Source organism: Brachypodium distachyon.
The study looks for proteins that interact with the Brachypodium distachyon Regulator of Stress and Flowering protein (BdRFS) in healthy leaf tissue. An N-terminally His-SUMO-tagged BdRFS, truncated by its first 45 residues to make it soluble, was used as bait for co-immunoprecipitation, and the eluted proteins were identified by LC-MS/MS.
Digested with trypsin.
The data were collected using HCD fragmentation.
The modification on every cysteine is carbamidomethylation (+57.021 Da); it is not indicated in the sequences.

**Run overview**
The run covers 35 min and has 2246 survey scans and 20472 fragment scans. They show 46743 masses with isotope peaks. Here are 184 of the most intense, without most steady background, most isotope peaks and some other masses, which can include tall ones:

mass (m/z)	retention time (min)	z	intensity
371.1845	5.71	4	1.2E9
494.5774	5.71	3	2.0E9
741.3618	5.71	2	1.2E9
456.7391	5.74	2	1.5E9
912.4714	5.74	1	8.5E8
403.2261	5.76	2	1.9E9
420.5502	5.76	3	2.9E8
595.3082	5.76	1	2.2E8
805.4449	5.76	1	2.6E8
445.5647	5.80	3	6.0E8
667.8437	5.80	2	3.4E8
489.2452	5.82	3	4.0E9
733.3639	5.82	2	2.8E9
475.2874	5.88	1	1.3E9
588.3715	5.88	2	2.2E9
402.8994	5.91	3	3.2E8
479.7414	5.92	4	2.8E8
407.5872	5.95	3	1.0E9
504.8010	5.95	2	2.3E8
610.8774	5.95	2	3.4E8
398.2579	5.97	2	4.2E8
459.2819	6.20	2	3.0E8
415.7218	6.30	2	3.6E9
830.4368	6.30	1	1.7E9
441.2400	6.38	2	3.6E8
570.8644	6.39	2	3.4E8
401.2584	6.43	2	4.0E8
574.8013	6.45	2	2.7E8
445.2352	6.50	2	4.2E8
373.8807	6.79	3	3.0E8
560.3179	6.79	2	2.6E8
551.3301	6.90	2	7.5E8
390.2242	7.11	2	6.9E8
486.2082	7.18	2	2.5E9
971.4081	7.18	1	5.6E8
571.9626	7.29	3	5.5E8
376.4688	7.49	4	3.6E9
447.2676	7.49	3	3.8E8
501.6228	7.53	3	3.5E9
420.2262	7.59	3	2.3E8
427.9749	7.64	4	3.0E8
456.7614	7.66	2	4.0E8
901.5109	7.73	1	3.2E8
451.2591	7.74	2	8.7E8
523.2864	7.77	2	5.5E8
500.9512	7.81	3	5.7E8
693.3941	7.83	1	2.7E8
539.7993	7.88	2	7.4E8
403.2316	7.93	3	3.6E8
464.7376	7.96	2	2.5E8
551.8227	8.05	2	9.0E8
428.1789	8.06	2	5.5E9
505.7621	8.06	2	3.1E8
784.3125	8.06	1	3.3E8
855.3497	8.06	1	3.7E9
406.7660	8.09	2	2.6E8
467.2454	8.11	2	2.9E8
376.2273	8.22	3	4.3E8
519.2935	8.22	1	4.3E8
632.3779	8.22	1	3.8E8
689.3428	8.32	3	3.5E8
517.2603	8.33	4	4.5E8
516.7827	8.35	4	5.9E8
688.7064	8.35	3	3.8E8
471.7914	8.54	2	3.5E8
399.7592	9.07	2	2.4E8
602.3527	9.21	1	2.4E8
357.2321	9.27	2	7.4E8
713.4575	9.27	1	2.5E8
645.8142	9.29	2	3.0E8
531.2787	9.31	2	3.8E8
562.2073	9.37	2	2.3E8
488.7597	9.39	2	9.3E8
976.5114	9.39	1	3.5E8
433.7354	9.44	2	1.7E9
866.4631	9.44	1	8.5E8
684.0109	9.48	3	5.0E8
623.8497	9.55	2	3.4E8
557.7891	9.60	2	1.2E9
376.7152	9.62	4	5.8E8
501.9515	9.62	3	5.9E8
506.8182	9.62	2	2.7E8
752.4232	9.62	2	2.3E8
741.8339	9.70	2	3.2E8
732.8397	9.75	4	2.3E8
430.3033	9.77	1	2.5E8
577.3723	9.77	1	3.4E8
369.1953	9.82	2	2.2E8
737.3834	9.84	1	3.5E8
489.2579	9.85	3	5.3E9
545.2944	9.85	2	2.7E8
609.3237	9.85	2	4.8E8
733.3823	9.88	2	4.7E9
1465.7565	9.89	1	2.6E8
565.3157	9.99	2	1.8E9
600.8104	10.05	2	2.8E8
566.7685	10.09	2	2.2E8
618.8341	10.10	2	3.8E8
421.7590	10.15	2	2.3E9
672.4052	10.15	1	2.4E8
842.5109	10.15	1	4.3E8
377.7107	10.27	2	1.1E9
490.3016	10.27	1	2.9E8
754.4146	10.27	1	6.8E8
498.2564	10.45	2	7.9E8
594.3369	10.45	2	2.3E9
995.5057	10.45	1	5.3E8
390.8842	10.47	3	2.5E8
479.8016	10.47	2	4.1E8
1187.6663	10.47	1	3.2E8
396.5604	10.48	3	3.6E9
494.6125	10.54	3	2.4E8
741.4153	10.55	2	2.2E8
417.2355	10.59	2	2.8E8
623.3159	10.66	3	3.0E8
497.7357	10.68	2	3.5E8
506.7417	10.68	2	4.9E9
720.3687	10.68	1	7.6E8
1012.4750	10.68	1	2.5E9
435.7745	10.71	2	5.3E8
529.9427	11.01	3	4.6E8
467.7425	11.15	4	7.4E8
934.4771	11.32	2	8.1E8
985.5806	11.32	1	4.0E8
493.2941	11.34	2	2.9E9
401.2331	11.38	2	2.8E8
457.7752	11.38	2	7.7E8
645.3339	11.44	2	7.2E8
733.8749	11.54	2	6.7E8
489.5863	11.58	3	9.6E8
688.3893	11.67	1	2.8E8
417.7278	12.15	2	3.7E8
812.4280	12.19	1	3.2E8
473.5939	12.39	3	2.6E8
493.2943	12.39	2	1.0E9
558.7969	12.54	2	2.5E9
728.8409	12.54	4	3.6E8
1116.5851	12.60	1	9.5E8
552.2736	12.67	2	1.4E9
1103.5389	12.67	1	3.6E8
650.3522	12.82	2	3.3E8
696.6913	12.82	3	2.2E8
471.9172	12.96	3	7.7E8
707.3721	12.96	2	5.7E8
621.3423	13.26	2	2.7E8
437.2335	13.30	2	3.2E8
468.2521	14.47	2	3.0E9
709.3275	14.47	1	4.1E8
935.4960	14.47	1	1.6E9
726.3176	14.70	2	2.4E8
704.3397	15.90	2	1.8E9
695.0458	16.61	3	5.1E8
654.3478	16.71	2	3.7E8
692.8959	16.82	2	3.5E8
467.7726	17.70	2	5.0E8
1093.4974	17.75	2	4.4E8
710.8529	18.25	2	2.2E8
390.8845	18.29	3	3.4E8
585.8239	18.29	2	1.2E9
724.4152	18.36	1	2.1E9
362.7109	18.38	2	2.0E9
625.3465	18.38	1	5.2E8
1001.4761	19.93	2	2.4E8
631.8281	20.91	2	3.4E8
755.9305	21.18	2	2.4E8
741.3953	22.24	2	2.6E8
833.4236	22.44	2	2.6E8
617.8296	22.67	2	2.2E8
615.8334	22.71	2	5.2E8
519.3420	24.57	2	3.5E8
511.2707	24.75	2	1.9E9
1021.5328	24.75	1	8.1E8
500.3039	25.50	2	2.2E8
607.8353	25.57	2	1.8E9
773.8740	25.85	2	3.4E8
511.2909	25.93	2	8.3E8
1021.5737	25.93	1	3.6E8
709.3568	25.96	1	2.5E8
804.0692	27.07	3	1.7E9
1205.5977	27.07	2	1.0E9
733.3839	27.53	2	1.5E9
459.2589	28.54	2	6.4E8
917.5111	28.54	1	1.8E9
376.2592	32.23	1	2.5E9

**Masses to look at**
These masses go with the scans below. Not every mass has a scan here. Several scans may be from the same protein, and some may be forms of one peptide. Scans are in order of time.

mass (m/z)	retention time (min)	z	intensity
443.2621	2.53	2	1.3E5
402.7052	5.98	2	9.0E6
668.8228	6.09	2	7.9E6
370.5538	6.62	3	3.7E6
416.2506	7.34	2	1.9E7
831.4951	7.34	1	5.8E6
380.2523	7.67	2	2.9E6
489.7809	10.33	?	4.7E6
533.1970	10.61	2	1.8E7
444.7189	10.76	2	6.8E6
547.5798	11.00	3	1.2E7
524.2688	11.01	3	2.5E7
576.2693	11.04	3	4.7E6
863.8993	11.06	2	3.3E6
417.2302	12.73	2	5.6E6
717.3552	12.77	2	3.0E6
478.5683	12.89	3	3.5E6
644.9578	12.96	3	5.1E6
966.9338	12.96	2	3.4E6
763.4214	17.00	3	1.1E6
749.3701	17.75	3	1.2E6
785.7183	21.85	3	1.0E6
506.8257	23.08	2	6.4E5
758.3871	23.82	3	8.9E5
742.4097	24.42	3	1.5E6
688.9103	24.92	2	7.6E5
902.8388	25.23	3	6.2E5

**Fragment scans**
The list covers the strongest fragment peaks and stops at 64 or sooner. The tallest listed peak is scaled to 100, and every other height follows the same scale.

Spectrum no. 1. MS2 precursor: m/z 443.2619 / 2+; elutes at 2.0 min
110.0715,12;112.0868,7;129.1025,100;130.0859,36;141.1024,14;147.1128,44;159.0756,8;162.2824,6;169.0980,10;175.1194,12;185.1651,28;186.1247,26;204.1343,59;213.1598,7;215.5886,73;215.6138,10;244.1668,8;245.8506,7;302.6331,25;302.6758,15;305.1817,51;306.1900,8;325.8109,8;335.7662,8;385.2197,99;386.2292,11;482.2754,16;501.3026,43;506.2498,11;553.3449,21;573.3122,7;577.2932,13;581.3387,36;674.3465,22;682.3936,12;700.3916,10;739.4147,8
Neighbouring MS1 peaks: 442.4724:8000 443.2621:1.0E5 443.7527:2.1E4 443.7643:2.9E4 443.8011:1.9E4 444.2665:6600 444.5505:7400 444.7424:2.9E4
Best hit: RLDPVTGK - 99%
Source protein: adenylate kinase (LOC100845101, I1I2L8)
Peak assignments:
112.09: imm(R-NH3)
129.10: y1-H2O
130.09: y1-NH3
147.11: y1
159.08: int(TG)
186.12: y2-H2O
204.13: y2
305.18: y3
385.22: b3
482.28: b4
501.30: y5
553.34: a5
581.34: b5
682.39: b6
739.41: b7

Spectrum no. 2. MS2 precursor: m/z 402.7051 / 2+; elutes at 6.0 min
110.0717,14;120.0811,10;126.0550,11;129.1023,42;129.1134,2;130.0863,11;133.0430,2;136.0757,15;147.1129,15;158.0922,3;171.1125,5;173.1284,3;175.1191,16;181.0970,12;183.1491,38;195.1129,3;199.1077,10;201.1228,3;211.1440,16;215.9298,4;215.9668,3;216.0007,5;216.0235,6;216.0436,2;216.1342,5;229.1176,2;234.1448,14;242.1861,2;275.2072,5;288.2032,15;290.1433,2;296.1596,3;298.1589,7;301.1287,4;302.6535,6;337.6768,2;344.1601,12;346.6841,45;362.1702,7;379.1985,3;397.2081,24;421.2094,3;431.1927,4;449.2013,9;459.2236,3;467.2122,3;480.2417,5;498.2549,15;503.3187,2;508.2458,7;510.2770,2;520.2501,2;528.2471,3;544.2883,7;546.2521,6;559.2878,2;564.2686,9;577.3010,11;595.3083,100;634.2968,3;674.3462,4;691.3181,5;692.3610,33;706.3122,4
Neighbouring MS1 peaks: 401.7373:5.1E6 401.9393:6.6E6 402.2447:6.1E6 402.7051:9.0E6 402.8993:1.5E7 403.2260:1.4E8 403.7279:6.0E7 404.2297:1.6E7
Best hit: LGCAIDR - 55%; anything else - 45%
Source protein: Peptidase A1 domain-containing protein (BRADI_4g12160v3, I1IJZ5), if the peptide is right
Peak assignments:
129.11: imm(R)
133.04: imm(C(cam))
158.09: y1-NH3
171.11: b2
175.12: y1
290.14: y2
634.30: y5
691.32: y6

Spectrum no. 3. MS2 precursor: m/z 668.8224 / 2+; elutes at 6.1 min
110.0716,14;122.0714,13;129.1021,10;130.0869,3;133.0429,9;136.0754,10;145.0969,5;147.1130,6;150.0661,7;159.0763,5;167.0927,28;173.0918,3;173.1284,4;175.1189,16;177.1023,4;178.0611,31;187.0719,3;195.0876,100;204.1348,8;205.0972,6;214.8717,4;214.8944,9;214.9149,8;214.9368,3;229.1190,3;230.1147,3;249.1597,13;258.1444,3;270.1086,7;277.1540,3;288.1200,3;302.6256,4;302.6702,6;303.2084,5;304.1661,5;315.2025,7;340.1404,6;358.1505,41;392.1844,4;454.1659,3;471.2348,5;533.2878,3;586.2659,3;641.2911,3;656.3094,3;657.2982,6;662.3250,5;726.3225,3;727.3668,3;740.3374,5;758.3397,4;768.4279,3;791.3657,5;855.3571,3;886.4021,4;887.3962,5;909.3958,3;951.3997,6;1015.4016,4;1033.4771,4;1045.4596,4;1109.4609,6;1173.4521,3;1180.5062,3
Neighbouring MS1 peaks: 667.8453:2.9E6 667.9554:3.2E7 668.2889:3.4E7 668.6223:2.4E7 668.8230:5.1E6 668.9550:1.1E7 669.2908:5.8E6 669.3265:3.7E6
Best hit: no peptide assigned

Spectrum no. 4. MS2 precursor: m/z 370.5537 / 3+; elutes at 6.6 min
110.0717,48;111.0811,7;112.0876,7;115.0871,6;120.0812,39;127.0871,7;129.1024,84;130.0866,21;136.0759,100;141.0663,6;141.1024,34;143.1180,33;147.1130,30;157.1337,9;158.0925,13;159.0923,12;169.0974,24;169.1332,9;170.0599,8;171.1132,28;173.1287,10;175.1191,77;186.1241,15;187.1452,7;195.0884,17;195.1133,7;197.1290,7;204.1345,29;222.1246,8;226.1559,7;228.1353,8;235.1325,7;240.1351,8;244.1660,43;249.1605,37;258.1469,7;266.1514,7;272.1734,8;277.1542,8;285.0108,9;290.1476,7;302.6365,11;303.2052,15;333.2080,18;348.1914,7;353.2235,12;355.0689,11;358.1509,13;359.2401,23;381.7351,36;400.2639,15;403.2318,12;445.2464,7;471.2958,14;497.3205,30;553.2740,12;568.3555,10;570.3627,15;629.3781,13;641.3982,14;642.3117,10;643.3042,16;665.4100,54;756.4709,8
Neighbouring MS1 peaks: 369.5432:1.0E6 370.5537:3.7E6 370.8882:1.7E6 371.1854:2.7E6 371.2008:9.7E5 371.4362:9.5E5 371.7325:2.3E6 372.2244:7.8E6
Best hit: LYAPPAPPRK - 98%
Source protein: 30S ribosomal protein S31, chloroplastic (LOC100830295, I1GY66)
Peak assignments:
112.09: imm(R-NH3)
129.10: y1-H2O
130.09: y1-NH3
136.08: imm(Y)
147.11: y1
249.16: y4^2
266.15: int(APP)
277.15: b2
333.21: y6^2
348.19: b3
381.74: y7^2
400.26: y3
445.25: b4
497.32: y4
568.36: y5
665.41: y6

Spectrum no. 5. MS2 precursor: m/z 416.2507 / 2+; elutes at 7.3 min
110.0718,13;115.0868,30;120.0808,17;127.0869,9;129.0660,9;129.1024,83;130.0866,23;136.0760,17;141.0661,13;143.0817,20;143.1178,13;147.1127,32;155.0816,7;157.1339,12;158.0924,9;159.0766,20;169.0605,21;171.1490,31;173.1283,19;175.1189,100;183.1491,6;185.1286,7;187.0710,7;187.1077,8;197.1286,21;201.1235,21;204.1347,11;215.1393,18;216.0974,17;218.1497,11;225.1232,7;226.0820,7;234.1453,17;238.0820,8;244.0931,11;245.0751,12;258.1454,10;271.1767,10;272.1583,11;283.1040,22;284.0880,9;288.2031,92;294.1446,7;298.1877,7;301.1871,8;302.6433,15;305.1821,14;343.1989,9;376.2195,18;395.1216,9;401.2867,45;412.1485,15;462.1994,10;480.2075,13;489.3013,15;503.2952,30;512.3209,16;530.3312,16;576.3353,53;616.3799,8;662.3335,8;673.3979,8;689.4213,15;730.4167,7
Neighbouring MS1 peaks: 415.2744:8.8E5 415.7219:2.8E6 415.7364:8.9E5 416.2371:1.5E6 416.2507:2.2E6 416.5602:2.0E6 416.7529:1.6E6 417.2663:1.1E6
Best hit: AAISIAASK - 99%
Source protein: Large ribosomal subunit protein uL16c (rpl16, B3TN87)
Peak assignments:
115.09: a2
129.10: y1-H2O
130.09: y1-NH3
143.08: b2
147.11: y1
234.15: y2
272.16: int(AIS)
305.18: y3
343.20: b4
376.22: y4
489.30: y5
576.34: y6
689.42: y7

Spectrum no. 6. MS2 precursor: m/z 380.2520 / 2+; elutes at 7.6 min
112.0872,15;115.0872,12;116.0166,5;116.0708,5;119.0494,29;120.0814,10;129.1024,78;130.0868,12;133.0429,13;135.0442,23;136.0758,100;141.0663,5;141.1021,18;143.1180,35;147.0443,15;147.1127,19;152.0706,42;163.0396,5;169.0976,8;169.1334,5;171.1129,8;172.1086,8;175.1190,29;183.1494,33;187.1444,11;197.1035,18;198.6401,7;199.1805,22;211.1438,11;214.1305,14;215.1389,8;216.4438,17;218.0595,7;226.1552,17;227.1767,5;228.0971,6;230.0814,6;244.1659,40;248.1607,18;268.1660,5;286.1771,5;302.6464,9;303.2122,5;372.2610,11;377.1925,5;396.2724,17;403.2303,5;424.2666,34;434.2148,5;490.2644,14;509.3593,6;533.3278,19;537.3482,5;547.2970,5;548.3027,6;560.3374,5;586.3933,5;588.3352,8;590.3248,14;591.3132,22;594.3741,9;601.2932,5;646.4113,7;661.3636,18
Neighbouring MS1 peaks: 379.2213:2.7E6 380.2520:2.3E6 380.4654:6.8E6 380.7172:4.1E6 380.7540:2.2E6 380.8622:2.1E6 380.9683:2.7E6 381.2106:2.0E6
Best hit: IIATITK - 70%; anything else - 30%
Source protein: Thioredoxin domain-containing protein (LOC100829825, I1IAR3), if the peptide is right
Peak assignments:
129.10: y1-H2O
130.09: y1-NH3
147.11: y1
199.18: a2
227.18: b2
248.16: y2
533.33: y5
646.41: y6

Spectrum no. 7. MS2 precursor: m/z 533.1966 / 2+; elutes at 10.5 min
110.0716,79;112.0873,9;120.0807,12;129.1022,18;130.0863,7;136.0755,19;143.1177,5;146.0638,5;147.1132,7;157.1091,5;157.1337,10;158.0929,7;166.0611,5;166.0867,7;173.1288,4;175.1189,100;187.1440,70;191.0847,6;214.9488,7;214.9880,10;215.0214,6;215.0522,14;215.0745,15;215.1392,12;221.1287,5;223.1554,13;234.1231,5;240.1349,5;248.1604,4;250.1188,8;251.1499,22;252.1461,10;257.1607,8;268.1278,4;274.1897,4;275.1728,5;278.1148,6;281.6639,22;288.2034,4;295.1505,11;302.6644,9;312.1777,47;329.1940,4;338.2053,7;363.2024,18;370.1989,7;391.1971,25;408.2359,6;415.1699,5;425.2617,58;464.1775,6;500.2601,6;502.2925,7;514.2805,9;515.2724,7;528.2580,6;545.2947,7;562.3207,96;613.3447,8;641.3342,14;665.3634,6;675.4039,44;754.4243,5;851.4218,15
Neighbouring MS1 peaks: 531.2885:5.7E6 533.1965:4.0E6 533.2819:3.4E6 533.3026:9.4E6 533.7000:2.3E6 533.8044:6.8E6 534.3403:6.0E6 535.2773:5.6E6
Best hit: unassigned

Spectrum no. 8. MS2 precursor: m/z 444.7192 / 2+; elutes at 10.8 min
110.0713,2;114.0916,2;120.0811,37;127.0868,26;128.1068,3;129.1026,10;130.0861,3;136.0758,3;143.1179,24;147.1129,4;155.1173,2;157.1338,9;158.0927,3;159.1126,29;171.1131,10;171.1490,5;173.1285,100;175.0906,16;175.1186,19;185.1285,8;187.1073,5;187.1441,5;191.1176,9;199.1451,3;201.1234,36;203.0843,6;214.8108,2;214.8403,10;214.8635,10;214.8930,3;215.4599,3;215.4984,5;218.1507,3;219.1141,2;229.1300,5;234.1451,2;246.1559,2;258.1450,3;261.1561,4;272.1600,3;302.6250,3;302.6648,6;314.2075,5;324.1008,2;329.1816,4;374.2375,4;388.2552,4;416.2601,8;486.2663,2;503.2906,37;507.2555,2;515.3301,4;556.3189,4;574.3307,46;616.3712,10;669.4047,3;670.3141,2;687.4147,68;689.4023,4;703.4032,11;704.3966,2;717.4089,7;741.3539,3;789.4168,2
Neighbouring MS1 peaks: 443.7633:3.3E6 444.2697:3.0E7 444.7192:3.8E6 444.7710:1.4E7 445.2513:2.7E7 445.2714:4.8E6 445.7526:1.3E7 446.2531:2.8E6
Best hit: FAYCLSK - 90%
Source protein: Peptidase A1 domain-containing protein (BRADI_4g12160v3, I1IJZ5)
Peak assignments:
120.08: imm(F)
129.10: y1-H2O
130.09: y1-NH3
136.08: imm(Y)
147.11: y1
191.12: a2
219.11: b2
234.15: y2
507.26: y4
670.31: y5
741.35: y6

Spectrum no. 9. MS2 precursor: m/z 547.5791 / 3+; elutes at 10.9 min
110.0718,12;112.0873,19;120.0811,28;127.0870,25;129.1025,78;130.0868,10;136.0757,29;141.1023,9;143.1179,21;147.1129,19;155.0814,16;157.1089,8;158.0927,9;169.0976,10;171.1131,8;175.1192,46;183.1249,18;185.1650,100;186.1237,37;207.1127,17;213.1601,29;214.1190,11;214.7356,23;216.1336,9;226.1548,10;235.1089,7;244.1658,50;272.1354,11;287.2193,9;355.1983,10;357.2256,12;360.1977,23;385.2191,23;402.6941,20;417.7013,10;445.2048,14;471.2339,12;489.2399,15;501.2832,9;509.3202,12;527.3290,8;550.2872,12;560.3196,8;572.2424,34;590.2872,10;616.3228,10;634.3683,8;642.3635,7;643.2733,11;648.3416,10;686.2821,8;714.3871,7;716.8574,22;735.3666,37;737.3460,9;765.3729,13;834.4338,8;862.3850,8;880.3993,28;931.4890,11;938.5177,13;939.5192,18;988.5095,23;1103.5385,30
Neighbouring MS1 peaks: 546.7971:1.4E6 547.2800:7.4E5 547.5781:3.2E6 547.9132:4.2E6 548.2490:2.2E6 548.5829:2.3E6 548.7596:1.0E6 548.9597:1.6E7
Best hit: none found

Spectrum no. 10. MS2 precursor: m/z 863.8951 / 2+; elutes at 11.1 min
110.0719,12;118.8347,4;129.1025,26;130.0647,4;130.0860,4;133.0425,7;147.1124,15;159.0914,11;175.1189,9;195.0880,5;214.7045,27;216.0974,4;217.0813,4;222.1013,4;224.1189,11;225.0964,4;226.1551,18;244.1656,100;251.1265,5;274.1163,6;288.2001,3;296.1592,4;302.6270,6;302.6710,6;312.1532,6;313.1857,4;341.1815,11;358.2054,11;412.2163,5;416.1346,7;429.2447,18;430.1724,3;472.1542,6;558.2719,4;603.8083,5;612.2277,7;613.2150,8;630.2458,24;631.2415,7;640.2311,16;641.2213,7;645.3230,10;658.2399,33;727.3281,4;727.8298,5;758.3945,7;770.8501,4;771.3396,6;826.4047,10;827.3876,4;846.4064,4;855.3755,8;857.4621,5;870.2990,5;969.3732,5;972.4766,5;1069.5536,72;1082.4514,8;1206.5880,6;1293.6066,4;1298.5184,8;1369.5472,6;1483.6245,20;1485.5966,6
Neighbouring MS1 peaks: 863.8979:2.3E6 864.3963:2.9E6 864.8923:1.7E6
Best hit: WSCSHPDVISEANPK - 99%
Source protein: Peptidase A1 domain-containing protein (BRADI_4g12160v3, I1IJZ5)
Peak assignments:
110.07: imm(H)
129.10: y1-H2O
130.09: y1-NH3
133.04: imm(C(cam))
147.11: y1
159.09: imm(W)
217.08: int(SE)
225.10: int(SH)
226.16: y2-H2O
244.17: y2
274.12: b2
312.15: int(PDV)
341.18: y3-NH3
358.21: y3
412.22: y4-NH3
416.13: b3-H2O
429.24: y4
472.15: int(SCSH)
603.81: y11^2
640.23: b5-H2O
645.32: y6
658.24: b5
727.33: y13^2
727.83: y13^2 iso1
758.39: y7
770.85: y14^2
855.38: p-NH3^2
857.46: y8
870.30: b7
969.37: b8
972.48: y9
1069.55: y10
1082.45: b9
1206.59: y11
1298.52: b11
1369.55: b12
1483.62: b13

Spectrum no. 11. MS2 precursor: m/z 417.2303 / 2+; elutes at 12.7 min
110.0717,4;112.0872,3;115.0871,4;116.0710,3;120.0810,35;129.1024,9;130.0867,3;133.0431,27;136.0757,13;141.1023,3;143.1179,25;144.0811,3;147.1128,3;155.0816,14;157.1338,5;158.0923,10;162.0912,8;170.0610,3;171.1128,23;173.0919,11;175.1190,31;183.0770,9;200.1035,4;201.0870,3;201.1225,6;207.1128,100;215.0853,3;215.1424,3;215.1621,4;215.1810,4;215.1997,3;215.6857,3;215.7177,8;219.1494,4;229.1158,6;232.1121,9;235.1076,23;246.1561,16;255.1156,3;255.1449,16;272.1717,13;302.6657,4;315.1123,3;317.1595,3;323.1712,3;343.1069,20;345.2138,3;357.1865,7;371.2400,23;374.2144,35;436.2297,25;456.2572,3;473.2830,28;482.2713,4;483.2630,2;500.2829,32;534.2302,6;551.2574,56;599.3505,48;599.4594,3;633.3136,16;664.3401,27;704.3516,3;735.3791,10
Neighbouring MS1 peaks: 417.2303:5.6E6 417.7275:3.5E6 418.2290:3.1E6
Best hit: SFVEVPR - 99%
Source protein: Fumarylacetoacetase (LOC100826040, I1HYC8)
Peak assignments:
112.09: imm(R-NH3)
120.08: imm(F)
158.09: y1-NH3
175.12: y1
207.11: a2
235.11: b2
255.14: y2-NH3
272.17: y2
371.24: y3
482.27: y4-H2O
500.28: y4
599.35: y5

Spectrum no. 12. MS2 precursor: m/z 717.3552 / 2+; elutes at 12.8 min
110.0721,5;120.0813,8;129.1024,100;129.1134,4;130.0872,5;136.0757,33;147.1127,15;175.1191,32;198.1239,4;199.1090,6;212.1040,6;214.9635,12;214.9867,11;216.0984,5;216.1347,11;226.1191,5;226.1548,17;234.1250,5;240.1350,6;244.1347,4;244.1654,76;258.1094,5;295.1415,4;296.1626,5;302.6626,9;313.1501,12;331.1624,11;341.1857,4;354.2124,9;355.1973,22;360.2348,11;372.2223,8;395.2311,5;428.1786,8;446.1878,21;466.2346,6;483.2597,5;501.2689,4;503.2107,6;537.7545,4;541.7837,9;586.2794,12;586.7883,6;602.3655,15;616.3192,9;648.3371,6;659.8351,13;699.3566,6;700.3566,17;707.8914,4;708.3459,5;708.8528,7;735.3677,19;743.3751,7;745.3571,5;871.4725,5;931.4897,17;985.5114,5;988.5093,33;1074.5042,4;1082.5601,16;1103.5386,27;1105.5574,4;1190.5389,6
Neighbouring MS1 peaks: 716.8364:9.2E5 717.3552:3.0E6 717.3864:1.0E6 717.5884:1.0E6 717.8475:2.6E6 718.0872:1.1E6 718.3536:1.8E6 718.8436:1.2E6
Best hit: MGYPNKYEIYR - 90%
Source protein: adenylate kinase (LOC100845101, I1I2L8)
Peak assignments:
129.11: imm(R)
136.08: imm(Y)
175.12: y1
541.78: y8^2
708.35: p-H2O^2
708.85: p-H2O^2 iso1
743.38: y5
871.47: y6
985.51: y7
1082.56: y8

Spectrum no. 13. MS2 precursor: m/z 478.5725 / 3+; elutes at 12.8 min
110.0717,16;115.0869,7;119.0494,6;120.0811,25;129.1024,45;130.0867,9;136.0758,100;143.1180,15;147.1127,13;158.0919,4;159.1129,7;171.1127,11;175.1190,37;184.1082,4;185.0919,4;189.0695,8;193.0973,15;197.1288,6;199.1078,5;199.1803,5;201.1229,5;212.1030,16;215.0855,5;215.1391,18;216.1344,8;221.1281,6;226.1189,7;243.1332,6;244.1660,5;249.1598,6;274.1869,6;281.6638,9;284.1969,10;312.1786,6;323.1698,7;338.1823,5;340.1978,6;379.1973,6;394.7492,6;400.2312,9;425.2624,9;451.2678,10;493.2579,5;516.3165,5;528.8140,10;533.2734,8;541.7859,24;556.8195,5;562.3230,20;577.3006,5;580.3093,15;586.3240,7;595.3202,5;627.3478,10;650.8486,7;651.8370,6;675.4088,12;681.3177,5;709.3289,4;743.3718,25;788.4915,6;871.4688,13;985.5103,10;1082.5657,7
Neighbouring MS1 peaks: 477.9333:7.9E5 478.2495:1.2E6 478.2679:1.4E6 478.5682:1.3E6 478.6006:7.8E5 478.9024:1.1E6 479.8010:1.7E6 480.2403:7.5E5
Same neutral mass as scan 12, at another charge and at about the same time. The peaks in common include that scan's y1, y5, y6, y7, y8 and y8^2.
Best hit: MGYPNKYEIYR - 90%
Source protein: adenylate kinase (LOC100845101, I1I2L8)
Peak assignments:
136.08: imm(Y)
158.09: y1-NH3
175.12: y1
189.07: b2
338.18: y2
340.20: int(PNK)
451.27: y3
493.26: y7^2
533.27: y8-NH3^2
541.79: y8^2
580.31: y4
743.37: y5
871.47: y6
985.51: y7
1082.57: y8

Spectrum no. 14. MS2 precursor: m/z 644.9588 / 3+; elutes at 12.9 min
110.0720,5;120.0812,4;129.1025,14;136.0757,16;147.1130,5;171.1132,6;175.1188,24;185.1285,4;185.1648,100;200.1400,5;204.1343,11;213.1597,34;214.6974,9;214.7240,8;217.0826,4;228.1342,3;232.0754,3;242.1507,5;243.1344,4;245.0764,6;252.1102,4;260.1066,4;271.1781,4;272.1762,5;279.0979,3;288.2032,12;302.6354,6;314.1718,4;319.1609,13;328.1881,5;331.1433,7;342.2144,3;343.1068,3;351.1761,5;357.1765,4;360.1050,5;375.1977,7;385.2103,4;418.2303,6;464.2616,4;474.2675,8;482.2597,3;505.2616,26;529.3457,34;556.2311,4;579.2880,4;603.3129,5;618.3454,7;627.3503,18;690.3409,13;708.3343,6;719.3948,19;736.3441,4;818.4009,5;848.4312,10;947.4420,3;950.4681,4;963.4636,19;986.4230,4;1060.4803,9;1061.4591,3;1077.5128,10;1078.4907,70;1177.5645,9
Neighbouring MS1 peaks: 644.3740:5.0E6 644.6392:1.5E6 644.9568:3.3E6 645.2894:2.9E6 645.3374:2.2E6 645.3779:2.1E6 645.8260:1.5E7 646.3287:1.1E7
Best hit: HNVIDEYDEQSEVAER - 99%
Source protein: Thioredoxin domain-containing protein (LOC100829825, I1IAR3)
Peak assignments:
110.07: imm(H)
136.08: imm(Y)
175.12: y1
252.11: b2
351.18: b3
375.20: y3
464.26: b4
474.27: y4
579.29: b5
603.31: y5
690.34: y6
708.33: b6
818.40: y7
947.44: y8
986.42: b8
Probable co-eluting peptide: IVDNETISVDGK [z=2] - y1 147.11, y2 204.13, b2 213.16, y3 319.16, b3 328.19, y4 418.23, y5 505.26, y6 618.35, y7 719.39, y8 848.43, y10 1077.51

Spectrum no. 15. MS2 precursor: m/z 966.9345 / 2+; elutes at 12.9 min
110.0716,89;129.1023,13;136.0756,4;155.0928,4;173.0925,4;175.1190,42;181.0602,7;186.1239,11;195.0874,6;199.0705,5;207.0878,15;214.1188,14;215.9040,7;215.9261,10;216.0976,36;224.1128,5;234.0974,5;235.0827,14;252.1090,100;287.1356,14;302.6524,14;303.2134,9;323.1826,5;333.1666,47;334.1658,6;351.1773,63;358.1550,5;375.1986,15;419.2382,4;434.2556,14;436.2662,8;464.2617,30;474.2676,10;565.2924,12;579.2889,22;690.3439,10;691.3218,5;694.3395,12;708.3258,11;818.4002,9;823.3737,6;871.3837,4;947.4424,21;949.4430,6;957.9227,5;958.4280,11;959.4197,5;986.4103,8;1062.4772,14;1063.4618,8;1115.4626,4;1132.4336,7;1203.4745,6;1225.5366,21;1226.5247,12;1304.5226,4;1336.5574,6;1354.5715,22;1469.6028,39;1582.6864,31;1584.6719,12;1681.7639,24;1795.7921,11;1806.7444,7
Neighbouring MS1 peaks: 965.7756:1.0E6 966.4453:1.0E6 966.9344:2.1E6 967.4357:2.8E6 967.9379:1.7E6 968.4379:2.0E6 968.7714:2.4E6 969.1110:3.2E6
The same neutral mass as scan 14, in a different charge state and at about the same time. Shared peaks include scan 14's b5, b6, y1, y3, y4, y6, y7 and y8.
Best hit: HNVIDEYDEQSEVAER - 99%
Source protein: Thioredoxin domain-containing protein (LOC100829825, I1IAR3)
Peak assignments:
110.07: imm(H)
136.08: imm(Y)
175.12: y1
186.12: int(NV-CO)
214.12: int(NV)
216.10: int(QS)
224.11: a2
234.10: b2-H2O
235.08: b2-NH3
252.11: b2
287.14: y2-NH3
323.18: a3
333.17: b3-H2O
351.18: b3
375.20: y3
436.27: a4
464.26: b4
474.27: y4
579.29: b5
690.34: y6
708.33: b6
818.40: y7
947.44: y8
957.92: p-H2O^2
958.43: p-H2O^2 iso1
1062.48: y9
1115.46: b9
1225.54: y10
1336.56: y11-H2O
1354.57: y11
1469.60: y12
1582.69: y13
1681.76: y14
1795.79: y15

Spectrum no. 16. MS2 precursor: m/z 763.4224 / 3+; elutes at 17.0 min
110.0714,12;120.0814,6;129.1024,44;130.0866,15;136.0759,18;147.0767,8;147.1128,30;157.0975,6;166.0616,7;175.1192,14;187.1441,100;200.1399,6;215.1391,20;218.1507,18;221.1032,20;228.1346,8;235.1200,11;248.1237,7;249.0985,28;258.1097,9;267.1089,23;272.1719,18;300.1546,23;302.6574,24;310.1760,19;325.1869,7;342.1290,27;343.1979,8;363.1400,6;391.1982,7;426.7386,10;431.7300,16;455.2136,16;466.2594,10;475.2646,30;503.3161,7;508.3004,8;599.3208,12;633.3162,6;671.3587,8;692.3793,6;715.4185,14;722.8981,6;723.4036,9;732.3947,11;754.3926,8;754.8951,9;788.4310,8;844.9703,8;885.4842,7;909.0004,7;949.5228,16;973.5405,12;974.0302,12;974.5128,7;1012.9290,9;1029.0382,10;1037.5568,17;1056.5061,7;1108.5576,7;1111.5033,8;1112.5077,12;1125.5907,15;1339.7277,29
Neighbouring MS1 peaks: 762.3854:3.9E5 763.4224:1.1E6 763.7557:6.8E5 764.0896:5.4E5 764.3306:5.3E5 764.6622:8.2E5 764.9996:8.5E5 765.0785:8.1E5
Best hit: TIQEQLLLERDPHGNVQVAK - 99%
Source protein: Pyrophosphate--fructose 6-phosphate 1-phosphotransferase subunit beta (LOC100846583, I1GZB7)
Peak assignments:
110.07: imm(H)
129.10: y1-H2O
130.09: y1-NH3
147.11: y1
187.14: a2
200.14: y2-H2O
215.14: b2
218.15: y2
228.13: int(VQ)
235.12: int(PH)
258.11: int(QE)
325.19: b3-H2O
343.20: b3
426.74: y8^2
455.21: b4-NH3
475.26: y9^2
715.42: y7
788.43: y14^2
844.97: y15^2
909.00: y16^2
949.52: y9
1029.04: y18-NH3^2
1037.56: y18^2
1339.73: b11

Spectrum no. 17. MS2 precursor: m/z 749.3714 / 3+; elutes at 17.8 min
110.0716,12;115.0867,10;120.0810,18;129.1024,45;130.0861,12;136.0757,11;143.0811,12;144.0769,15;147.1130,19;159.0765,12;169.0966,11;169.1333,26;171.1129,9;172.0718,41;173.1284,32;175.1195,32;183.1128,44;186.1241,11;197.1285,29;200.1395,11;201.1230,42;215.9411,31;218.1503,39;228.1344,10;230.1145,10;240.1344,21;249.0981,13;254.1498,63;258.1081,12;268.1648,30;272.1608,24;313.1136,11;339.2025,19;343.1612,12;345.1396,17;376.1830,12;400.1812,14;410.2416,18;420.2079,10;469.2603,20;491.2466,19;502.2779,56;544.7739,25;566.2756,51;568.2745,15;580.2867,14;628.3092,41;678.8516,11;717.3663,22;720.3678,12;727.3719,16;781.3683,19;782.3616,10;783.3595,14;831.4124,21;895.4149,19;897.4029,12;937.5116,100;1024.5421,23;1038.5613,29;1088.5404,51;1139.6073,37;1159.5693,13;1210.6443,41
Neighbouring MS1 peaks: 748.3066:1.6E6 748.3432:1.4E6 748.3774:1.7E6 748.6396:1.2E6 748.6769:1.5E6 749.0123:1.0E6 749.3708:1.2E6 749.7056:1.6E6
Best hit: LSAADSMSSSVATTPLVHASDAK - 99%
Source protein: Peptidase A1 domain-containing protein (BRADI_4g12160v3, I1IJZ5)
Peak assignments:
110.07: imm(H)
129.10: y1-H2O
130.09: y1-NH3
147.11: y1
173.13: a2
183.11: b2-H2O
200.14: y2-H2O
201.12: b2
218.15: y2
230.11: int(SAA)
254.15: b3-H2O
258.11: int(AAD)
272.16: b3
345.14: int(SAAD)
420.21: y4
469.26: y9^2
491.25: y5
628.31: y6
727.37: y7
937.51: y9
1038.56: y10
1139.61: y11
1210.64: y12

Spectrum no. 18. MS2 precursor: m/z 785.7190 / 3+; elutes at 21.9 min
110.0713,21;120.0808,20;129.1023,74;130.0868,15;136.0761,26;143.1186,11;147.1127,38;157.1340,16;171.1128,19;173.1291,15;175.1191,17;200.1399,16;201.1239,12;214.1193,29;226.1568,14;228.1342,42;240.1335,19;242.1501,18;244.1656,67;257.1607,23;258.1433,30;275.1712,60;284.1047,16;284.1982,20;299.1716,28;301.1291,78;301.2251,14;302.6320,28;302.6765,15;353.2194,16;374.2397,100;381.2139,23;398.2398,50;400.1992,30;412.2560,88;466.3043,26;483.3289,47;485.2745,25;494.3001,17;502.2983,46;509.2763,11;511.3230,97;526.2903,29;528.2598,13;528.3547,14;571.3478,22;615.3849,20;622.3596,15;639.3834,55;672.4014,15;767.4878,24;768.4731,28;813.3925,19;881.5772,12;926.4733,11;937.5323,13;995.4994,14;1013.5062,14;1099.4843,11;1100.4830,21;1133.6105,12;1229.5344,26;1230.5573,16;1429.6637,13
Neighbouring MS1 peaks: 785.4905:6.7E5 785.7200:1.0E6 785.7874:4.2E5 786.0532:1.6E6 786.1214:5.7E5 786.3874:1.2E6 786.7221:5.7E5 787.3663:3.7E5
Best hit: YHVQLDGISIGTDEMHESVPK - 90%
Source protein: Peptidase A1 domain-containing protein (BRADI_4g12160v3, I1IJZ5)
Peak assignments:
110.07: imm(H)
129.10: y1-H2O
130.09: y1-NH3
136.08: imm(Y)
147.11: y1
226.16: y2-H2O
240.13: int(GIS-H2O)
244.17: y2
258.14: int(GIS)
301.13: b2
400.20: b3
412.26: y4-H2O
528.26: b4
813.39: b7
926.47: b8
995.50: b9-H2O
1013.51: b9
1229.53: y11
1429.66: y13

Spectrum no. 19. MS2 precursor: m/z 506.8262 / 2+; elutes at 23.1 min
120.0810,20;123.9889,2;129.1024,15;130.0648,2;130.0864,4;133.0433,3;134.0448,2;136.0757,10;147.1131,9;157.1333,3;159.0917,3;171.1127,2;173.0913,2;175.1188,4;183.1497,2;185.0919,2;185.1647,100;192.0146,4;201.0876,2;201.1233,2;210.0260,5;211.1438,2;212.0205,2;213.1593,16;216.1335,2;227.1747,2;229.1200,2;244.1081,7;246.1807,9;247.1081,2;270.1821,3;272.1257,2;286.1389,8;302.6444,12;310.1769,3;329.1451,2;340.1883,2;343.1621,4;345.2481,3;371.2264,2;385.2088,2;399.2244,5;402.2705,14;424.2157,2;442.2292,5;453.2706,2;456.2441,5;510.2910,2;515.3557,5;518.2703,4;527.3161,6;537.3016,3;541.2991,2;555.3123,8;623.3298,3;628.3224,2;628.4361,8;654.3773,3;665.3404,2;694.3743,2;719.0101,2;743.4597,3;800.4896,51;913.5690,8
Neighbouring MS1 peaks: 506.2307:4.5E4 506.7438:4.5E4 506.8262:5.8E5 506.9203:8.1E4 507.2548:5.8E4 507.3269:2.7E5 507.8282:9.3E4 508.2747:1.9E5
Best hit: VIGDLIGVVK - 99%
Source protein: Adenylosuccinate synthetase, chloroplastic (LOC100843709, I1H951)
Peak assignments:
129.10: y1-H2O
130.09: y1-NH3
147.11: y1
171.11: int(IG)
185.16: a2
201.12: int(DL-CO)
213.16: b2
227.17: int(LI)
229.12: int(DL)
246.18: y2
270.18: b3
286.14: int(IGD)
345.25: y3
385.21: b4
399.22: int(IGDL)
402.27: y4
515.36: y5
628.44: y6
743.46: y7
800.49: y8
913.57: y9

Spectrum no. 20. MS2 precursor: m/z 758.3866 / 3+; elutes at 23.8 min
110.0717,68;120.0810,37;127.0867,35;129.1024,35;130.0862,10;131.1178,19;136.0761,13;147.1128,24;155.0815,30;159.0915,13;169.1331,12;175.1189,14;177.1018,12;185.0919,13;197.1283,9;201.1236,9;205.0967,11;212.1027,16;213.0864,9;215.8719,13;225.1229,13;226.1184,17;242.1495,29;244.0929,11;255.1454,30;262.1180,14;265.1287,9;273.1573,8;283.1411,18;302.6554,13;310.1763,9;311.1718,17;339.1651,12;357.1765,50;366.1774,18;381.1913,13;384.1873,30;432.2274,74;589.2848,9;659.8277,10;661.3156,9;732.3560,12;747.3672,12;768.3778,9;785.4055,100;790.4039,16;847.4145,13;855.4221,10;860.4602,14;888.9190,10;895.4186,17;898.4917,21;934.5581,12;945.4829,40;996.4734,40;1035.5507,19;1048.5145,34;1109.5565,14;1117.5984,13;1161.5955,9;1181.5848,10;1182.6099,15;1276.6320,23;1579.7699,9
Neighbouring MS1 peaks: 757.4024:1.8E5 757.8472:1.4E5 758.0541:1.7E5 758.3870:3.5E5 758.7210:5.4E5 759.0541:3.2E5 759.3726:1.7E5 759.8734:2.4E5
Best hit: GPQTPVNPNWFHLPVGYHGR - 99%
Source protein: Fumarylacetoacetase (LOC100826040, I1HYC8)
Peak assignments:
110.07: imm(H)
120.08: imm(F)
127.09: a2
136.08: imm(Y)
155.08: b2
159.09: imm(W)
169.13: int(PV-CO)
175.12: y1
197.13: int(PV)
212.10: int(NP)
226.12: int(PQ)
255.15: a3
265.13: b3-H2O
283.14: b3
311.17: int(PVN)
366.18: b4-H2O
384.19: b4
589.28: y5
768.38: y7-NH3
785.41: y7
790.40: y13^2
847.41: y14^2
898.49: y8
945.48: y16^2
1035.55: y9
1182.61: y10

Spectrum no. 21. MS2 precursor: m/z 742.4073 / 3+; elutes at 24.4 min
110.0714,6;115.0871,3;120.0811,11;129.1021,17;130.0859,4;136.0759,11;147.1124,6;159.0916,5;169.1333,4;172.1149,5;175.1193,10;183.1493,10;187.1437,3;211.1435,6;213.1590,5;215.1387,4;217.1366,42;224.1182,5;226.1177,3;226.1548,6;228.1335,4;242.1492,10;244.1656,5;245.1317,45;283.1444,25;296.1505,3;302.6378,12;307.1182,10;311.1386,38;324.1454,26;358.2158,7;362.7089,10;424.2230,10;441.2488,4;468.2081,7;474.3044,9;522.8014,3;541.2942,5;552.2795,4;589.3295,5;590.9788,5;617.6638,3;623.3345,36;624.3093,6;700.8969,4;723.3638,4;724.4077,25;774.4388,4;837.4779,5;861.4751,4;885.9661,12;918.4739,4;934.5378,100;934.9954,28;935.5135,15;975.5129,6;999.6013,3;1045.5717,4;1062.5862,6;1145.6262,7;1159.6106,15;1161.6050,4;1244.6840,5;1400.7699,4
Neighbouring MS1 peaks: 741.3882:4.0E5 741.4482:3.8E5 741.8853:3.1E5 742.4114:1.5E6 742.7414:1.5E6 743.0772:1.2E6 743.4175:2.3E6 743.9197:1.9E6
Best hit: MLLPPSADGVVGLNSGKDSLVR - 99%
Source protein: Peptidase A1 domain-containing protein (BRADI_4g12160v3, I1IJZ5)
Peak assignments:
175.12: y1
217.14: a2
245.13: b2
358.22: b3
468.21: int(PPSAD)
474.30: y4
589.33: y5
623.33: y19^3
700.90: y14^2
774.44: y7
861.48: y8
885.97: y18^2
975.51: y9
1062.59: b11-H2O
1145.63: y11
1244.68: y12
1400.77: y14

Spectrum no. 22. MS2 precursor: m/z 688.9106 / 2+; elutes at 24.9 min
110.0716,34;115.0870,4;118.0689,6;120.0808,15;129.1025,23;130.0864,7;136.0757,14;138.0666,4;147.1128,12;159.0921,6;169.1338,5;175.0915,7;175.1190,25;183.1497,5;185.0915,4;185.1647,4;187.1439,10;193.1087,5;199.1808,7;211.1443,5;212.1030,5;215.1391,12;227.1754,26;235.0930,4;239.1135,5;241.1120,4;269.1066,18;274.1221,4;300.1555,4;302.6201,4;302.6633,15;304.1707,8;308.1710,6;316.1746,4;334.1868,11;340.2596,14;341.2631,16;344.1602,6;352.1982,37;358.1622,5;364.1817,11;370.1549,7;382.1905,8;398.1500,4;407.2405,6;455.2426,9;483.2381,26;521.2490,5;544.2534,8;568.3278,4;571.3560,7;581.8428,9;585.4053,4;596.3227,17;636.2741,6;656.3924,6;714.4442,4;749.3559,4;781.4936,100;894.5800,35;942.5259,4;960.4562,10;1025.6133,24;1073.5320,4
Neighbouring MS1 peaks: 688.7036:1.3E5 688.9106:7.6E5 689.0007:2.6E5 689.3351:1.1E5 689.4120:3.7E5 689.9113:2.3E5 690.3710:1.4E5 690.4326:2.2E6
Best hit: LTHMLPLPSVLR - 99%
Source protein: Pyrophosphate--fructose 6-phosphate 1-phosphotransferase subunit beta (LOC100846583, I1GZB7)
Peak assignments:
110.07: imm(H)
175.12: y1
183.15: int(LP-CO)
185.09: int(PS)
187.14: a2
211.14: int(LP)
215.14: b2
239.11: int(TH)
241.11: int(HM-CO)
269.11: int(HM)
334.19: b3-H2O
352.20: b3
370.15: int(THM)
382.19: int(HML)
455.24: a4
483.24: b4
568.33: a5
571.36: y5
581.84: y10^2
596.32: b5
781.49: y7
894.58: y8
1025.61: y9

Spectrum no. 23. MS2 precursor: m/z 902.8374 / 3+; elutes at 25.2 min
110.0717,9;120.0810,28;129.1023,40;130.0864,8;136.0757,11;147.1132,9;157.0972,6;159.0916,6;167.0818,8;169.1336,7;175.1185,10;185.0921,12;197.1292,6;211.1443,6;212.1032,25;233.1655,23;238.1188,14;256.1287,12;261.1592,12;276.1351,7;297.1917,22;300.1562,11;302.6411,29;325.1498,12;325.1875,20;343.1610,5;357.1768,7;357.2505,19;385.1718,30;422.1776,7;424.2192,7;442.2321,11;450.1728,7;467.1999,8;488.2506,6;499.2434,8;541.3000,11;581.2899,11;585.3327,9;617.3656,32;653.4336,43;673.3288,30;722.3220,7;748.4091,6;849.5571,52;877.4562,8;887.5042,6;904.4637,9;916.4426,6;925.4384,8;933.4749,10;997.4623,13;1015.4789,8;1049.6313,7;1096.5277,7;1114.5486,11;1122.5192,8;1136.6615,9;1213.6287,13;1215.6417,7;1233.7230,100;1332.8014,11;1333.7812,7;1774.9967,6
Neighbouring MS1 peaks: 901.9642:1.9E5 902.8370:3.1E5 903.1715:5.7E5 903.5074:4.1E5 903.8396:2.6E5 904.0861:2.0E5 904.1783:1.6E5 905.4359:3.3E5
Best hit: LFPNLYGQPSASVVPSAEPVPAKPLK - 90%
Source protein: Pyrophosphate--fructose 6-phosphate 1-phosphotransferase subunit beta (LOC100846583, I1GZB7)
Peak assignments:
120.08: imm(F)
129.10: y1-H2O
130.09: y1-NH3
136.08: imm(Y)
147.11: y1
157.10: int(PS-CO)
167.08: int(PS-H2O)
169.13: int(VP-CO)
185.09: int(PS)
197.13: int(VP)
211.14: int(PL)
212.10: int(PN)
233.17: a2
238.12: int(PSA-H2O)
256.13: int(PSA)
261.16: b2
297.19: int(PAK)
325.19: int(PNL)
343.16: int(PSAS)
357.25: y3
385.17: int(PSAE)
442.23: int(PSASV)
488.25: int(PNLY)
541.30: int(PSASVV)
581.29: int(PSAEPV)
585.33: b5
617.37: y12^2
653.43: y6
673.33: int(PNLYGQ)
748.41: b6
849.56: y8
887.50: y18^2
916.44: b8-NH3
933.47: b8
1049.63: y10
1136.66: y11
1215.64: b24-NH3^2
1233.72: y12
1332.80: y13

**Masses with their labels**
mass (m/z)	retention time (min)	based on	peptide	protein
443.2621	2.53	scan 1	RLDPVTGK	adenylate kinase (I1I2L8)
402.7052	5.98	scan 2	LGCAIDR (uncertain)	Peptidase A1 domain-containing protein (I1IJZ5), if the peptide is right
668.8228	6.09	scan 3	no label	-
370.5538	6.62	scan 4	LYAPPAPPRK	30S ribosomal protein S31, chloroplastic (I1GY66)
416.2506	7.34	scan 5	AAISIAASK	rpl16
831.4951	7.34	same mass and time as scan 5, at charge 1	AAISIAASK	rpl16
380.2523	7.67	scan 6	IIATITK (uncertain)	Thioredoxin domain-containing protein (I1IAR3), if the peptide is right
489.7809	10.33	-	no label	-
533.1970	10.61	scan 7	no label	-
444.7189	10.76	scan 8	FAYCLSK	Peptidase A1 domain-containing protein (I1IJZ5)
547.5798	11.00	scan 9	no label	-
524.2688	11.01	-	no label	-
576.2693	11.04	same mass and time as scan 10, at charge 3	WSCSHPDVISEANPK	Peptidase A1 domain-containing protein (I1IJZ5)
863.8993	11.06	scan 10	WSCSHPDVISEANPK	Peptidase A1 domain-containing protein (I1IJZ5)
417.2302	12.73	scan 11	SFVEVPR	Fumarylacetoacetase (I1HYC8)
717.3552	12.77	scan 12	MGYPNKYEIYR	adenylate kinase (I1I2L8)
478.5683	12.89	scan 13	MGYPNKYEIYR	adenylate kinase (I1I2L8)
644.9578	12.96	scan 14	HNVIDEYDEQSEVAER	Thioredoxin domain-containing protein (I1IAR3)
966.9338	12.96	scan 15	HNVIDEYDEQSEVAER	Thioredoxin domain-containing protein (I1IAR3)
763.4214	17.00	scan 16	TIQEQLLLERDPHGNVQVAK	Pyrophosphate--fructose 6-phosphate 1-phosphotransferase subunit beta (I1GZB7)
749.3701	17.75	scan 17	LSAADSMSSSVATTPLVHASDAK	Peptidase A1 domain-containing protein (I1IJZ5)
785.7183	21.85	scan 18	YHVQLDGISIGTDEMHESVPK	Peptidase A1 domain-containing protein (I1IJZ5)
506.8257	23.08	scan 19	VIGDLIGVVK	Adenylosuccinate synthetase, chloroplastic (I1H951)
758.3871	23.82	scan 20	GPQTPVNPNWFHLPVGYHGR	Fumarylacetoacetase (I1HYC8)
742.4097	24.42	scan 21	MLLPPSADGVVGLNSGKDSLVR	Peptidase A1 domain-containing protein (I1IJZ5)
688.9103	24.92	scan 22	LTHMLPLPSVLR	Pyrophosphate--fructose 6-phosphate 1-phosphotransferase subunit beta (I1GZB7)
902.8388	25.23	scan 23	LFPNLYGQPSASVVPSAEPVPAKPLK	Pyrophosphate--fructose 6-phosphate 1-phosphotransferase subunit beta (I1GZB7)

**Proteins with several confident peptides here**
- Scans 1, 12 and 13: 2 peptides of adenylate kinase (LOC100845101, I1I2L8). These scans cover residues 202-209 and 534-544 of its 596 residues.
- Scans 8, 10, 17, 18 and 21: 5 peptides of Peptidase A1 domain-containing protein (BRADI_4g12160v3, I1IJZ5). These scans cover residues 129-143, 207-228, 235-241, 262-284 and 293-313 of its 460 residues. Scan 2 may belong here too.
- Scans 11 and 20: 2 peptides of Fumarylacetoacetase (LOC100826040, I1HYC8). These scans cover residues 8-14 and 152-171 of its 425 residues.
- Scans 16, 22 and 23: 3 peptides of Pyrophosphate--fructose 6-phosphate 1-phosphotransferase subunit beta (LOC100846583, I1GZB7). These scans cover residues 33-44, 67-92 and 379-398 of its 562 residues.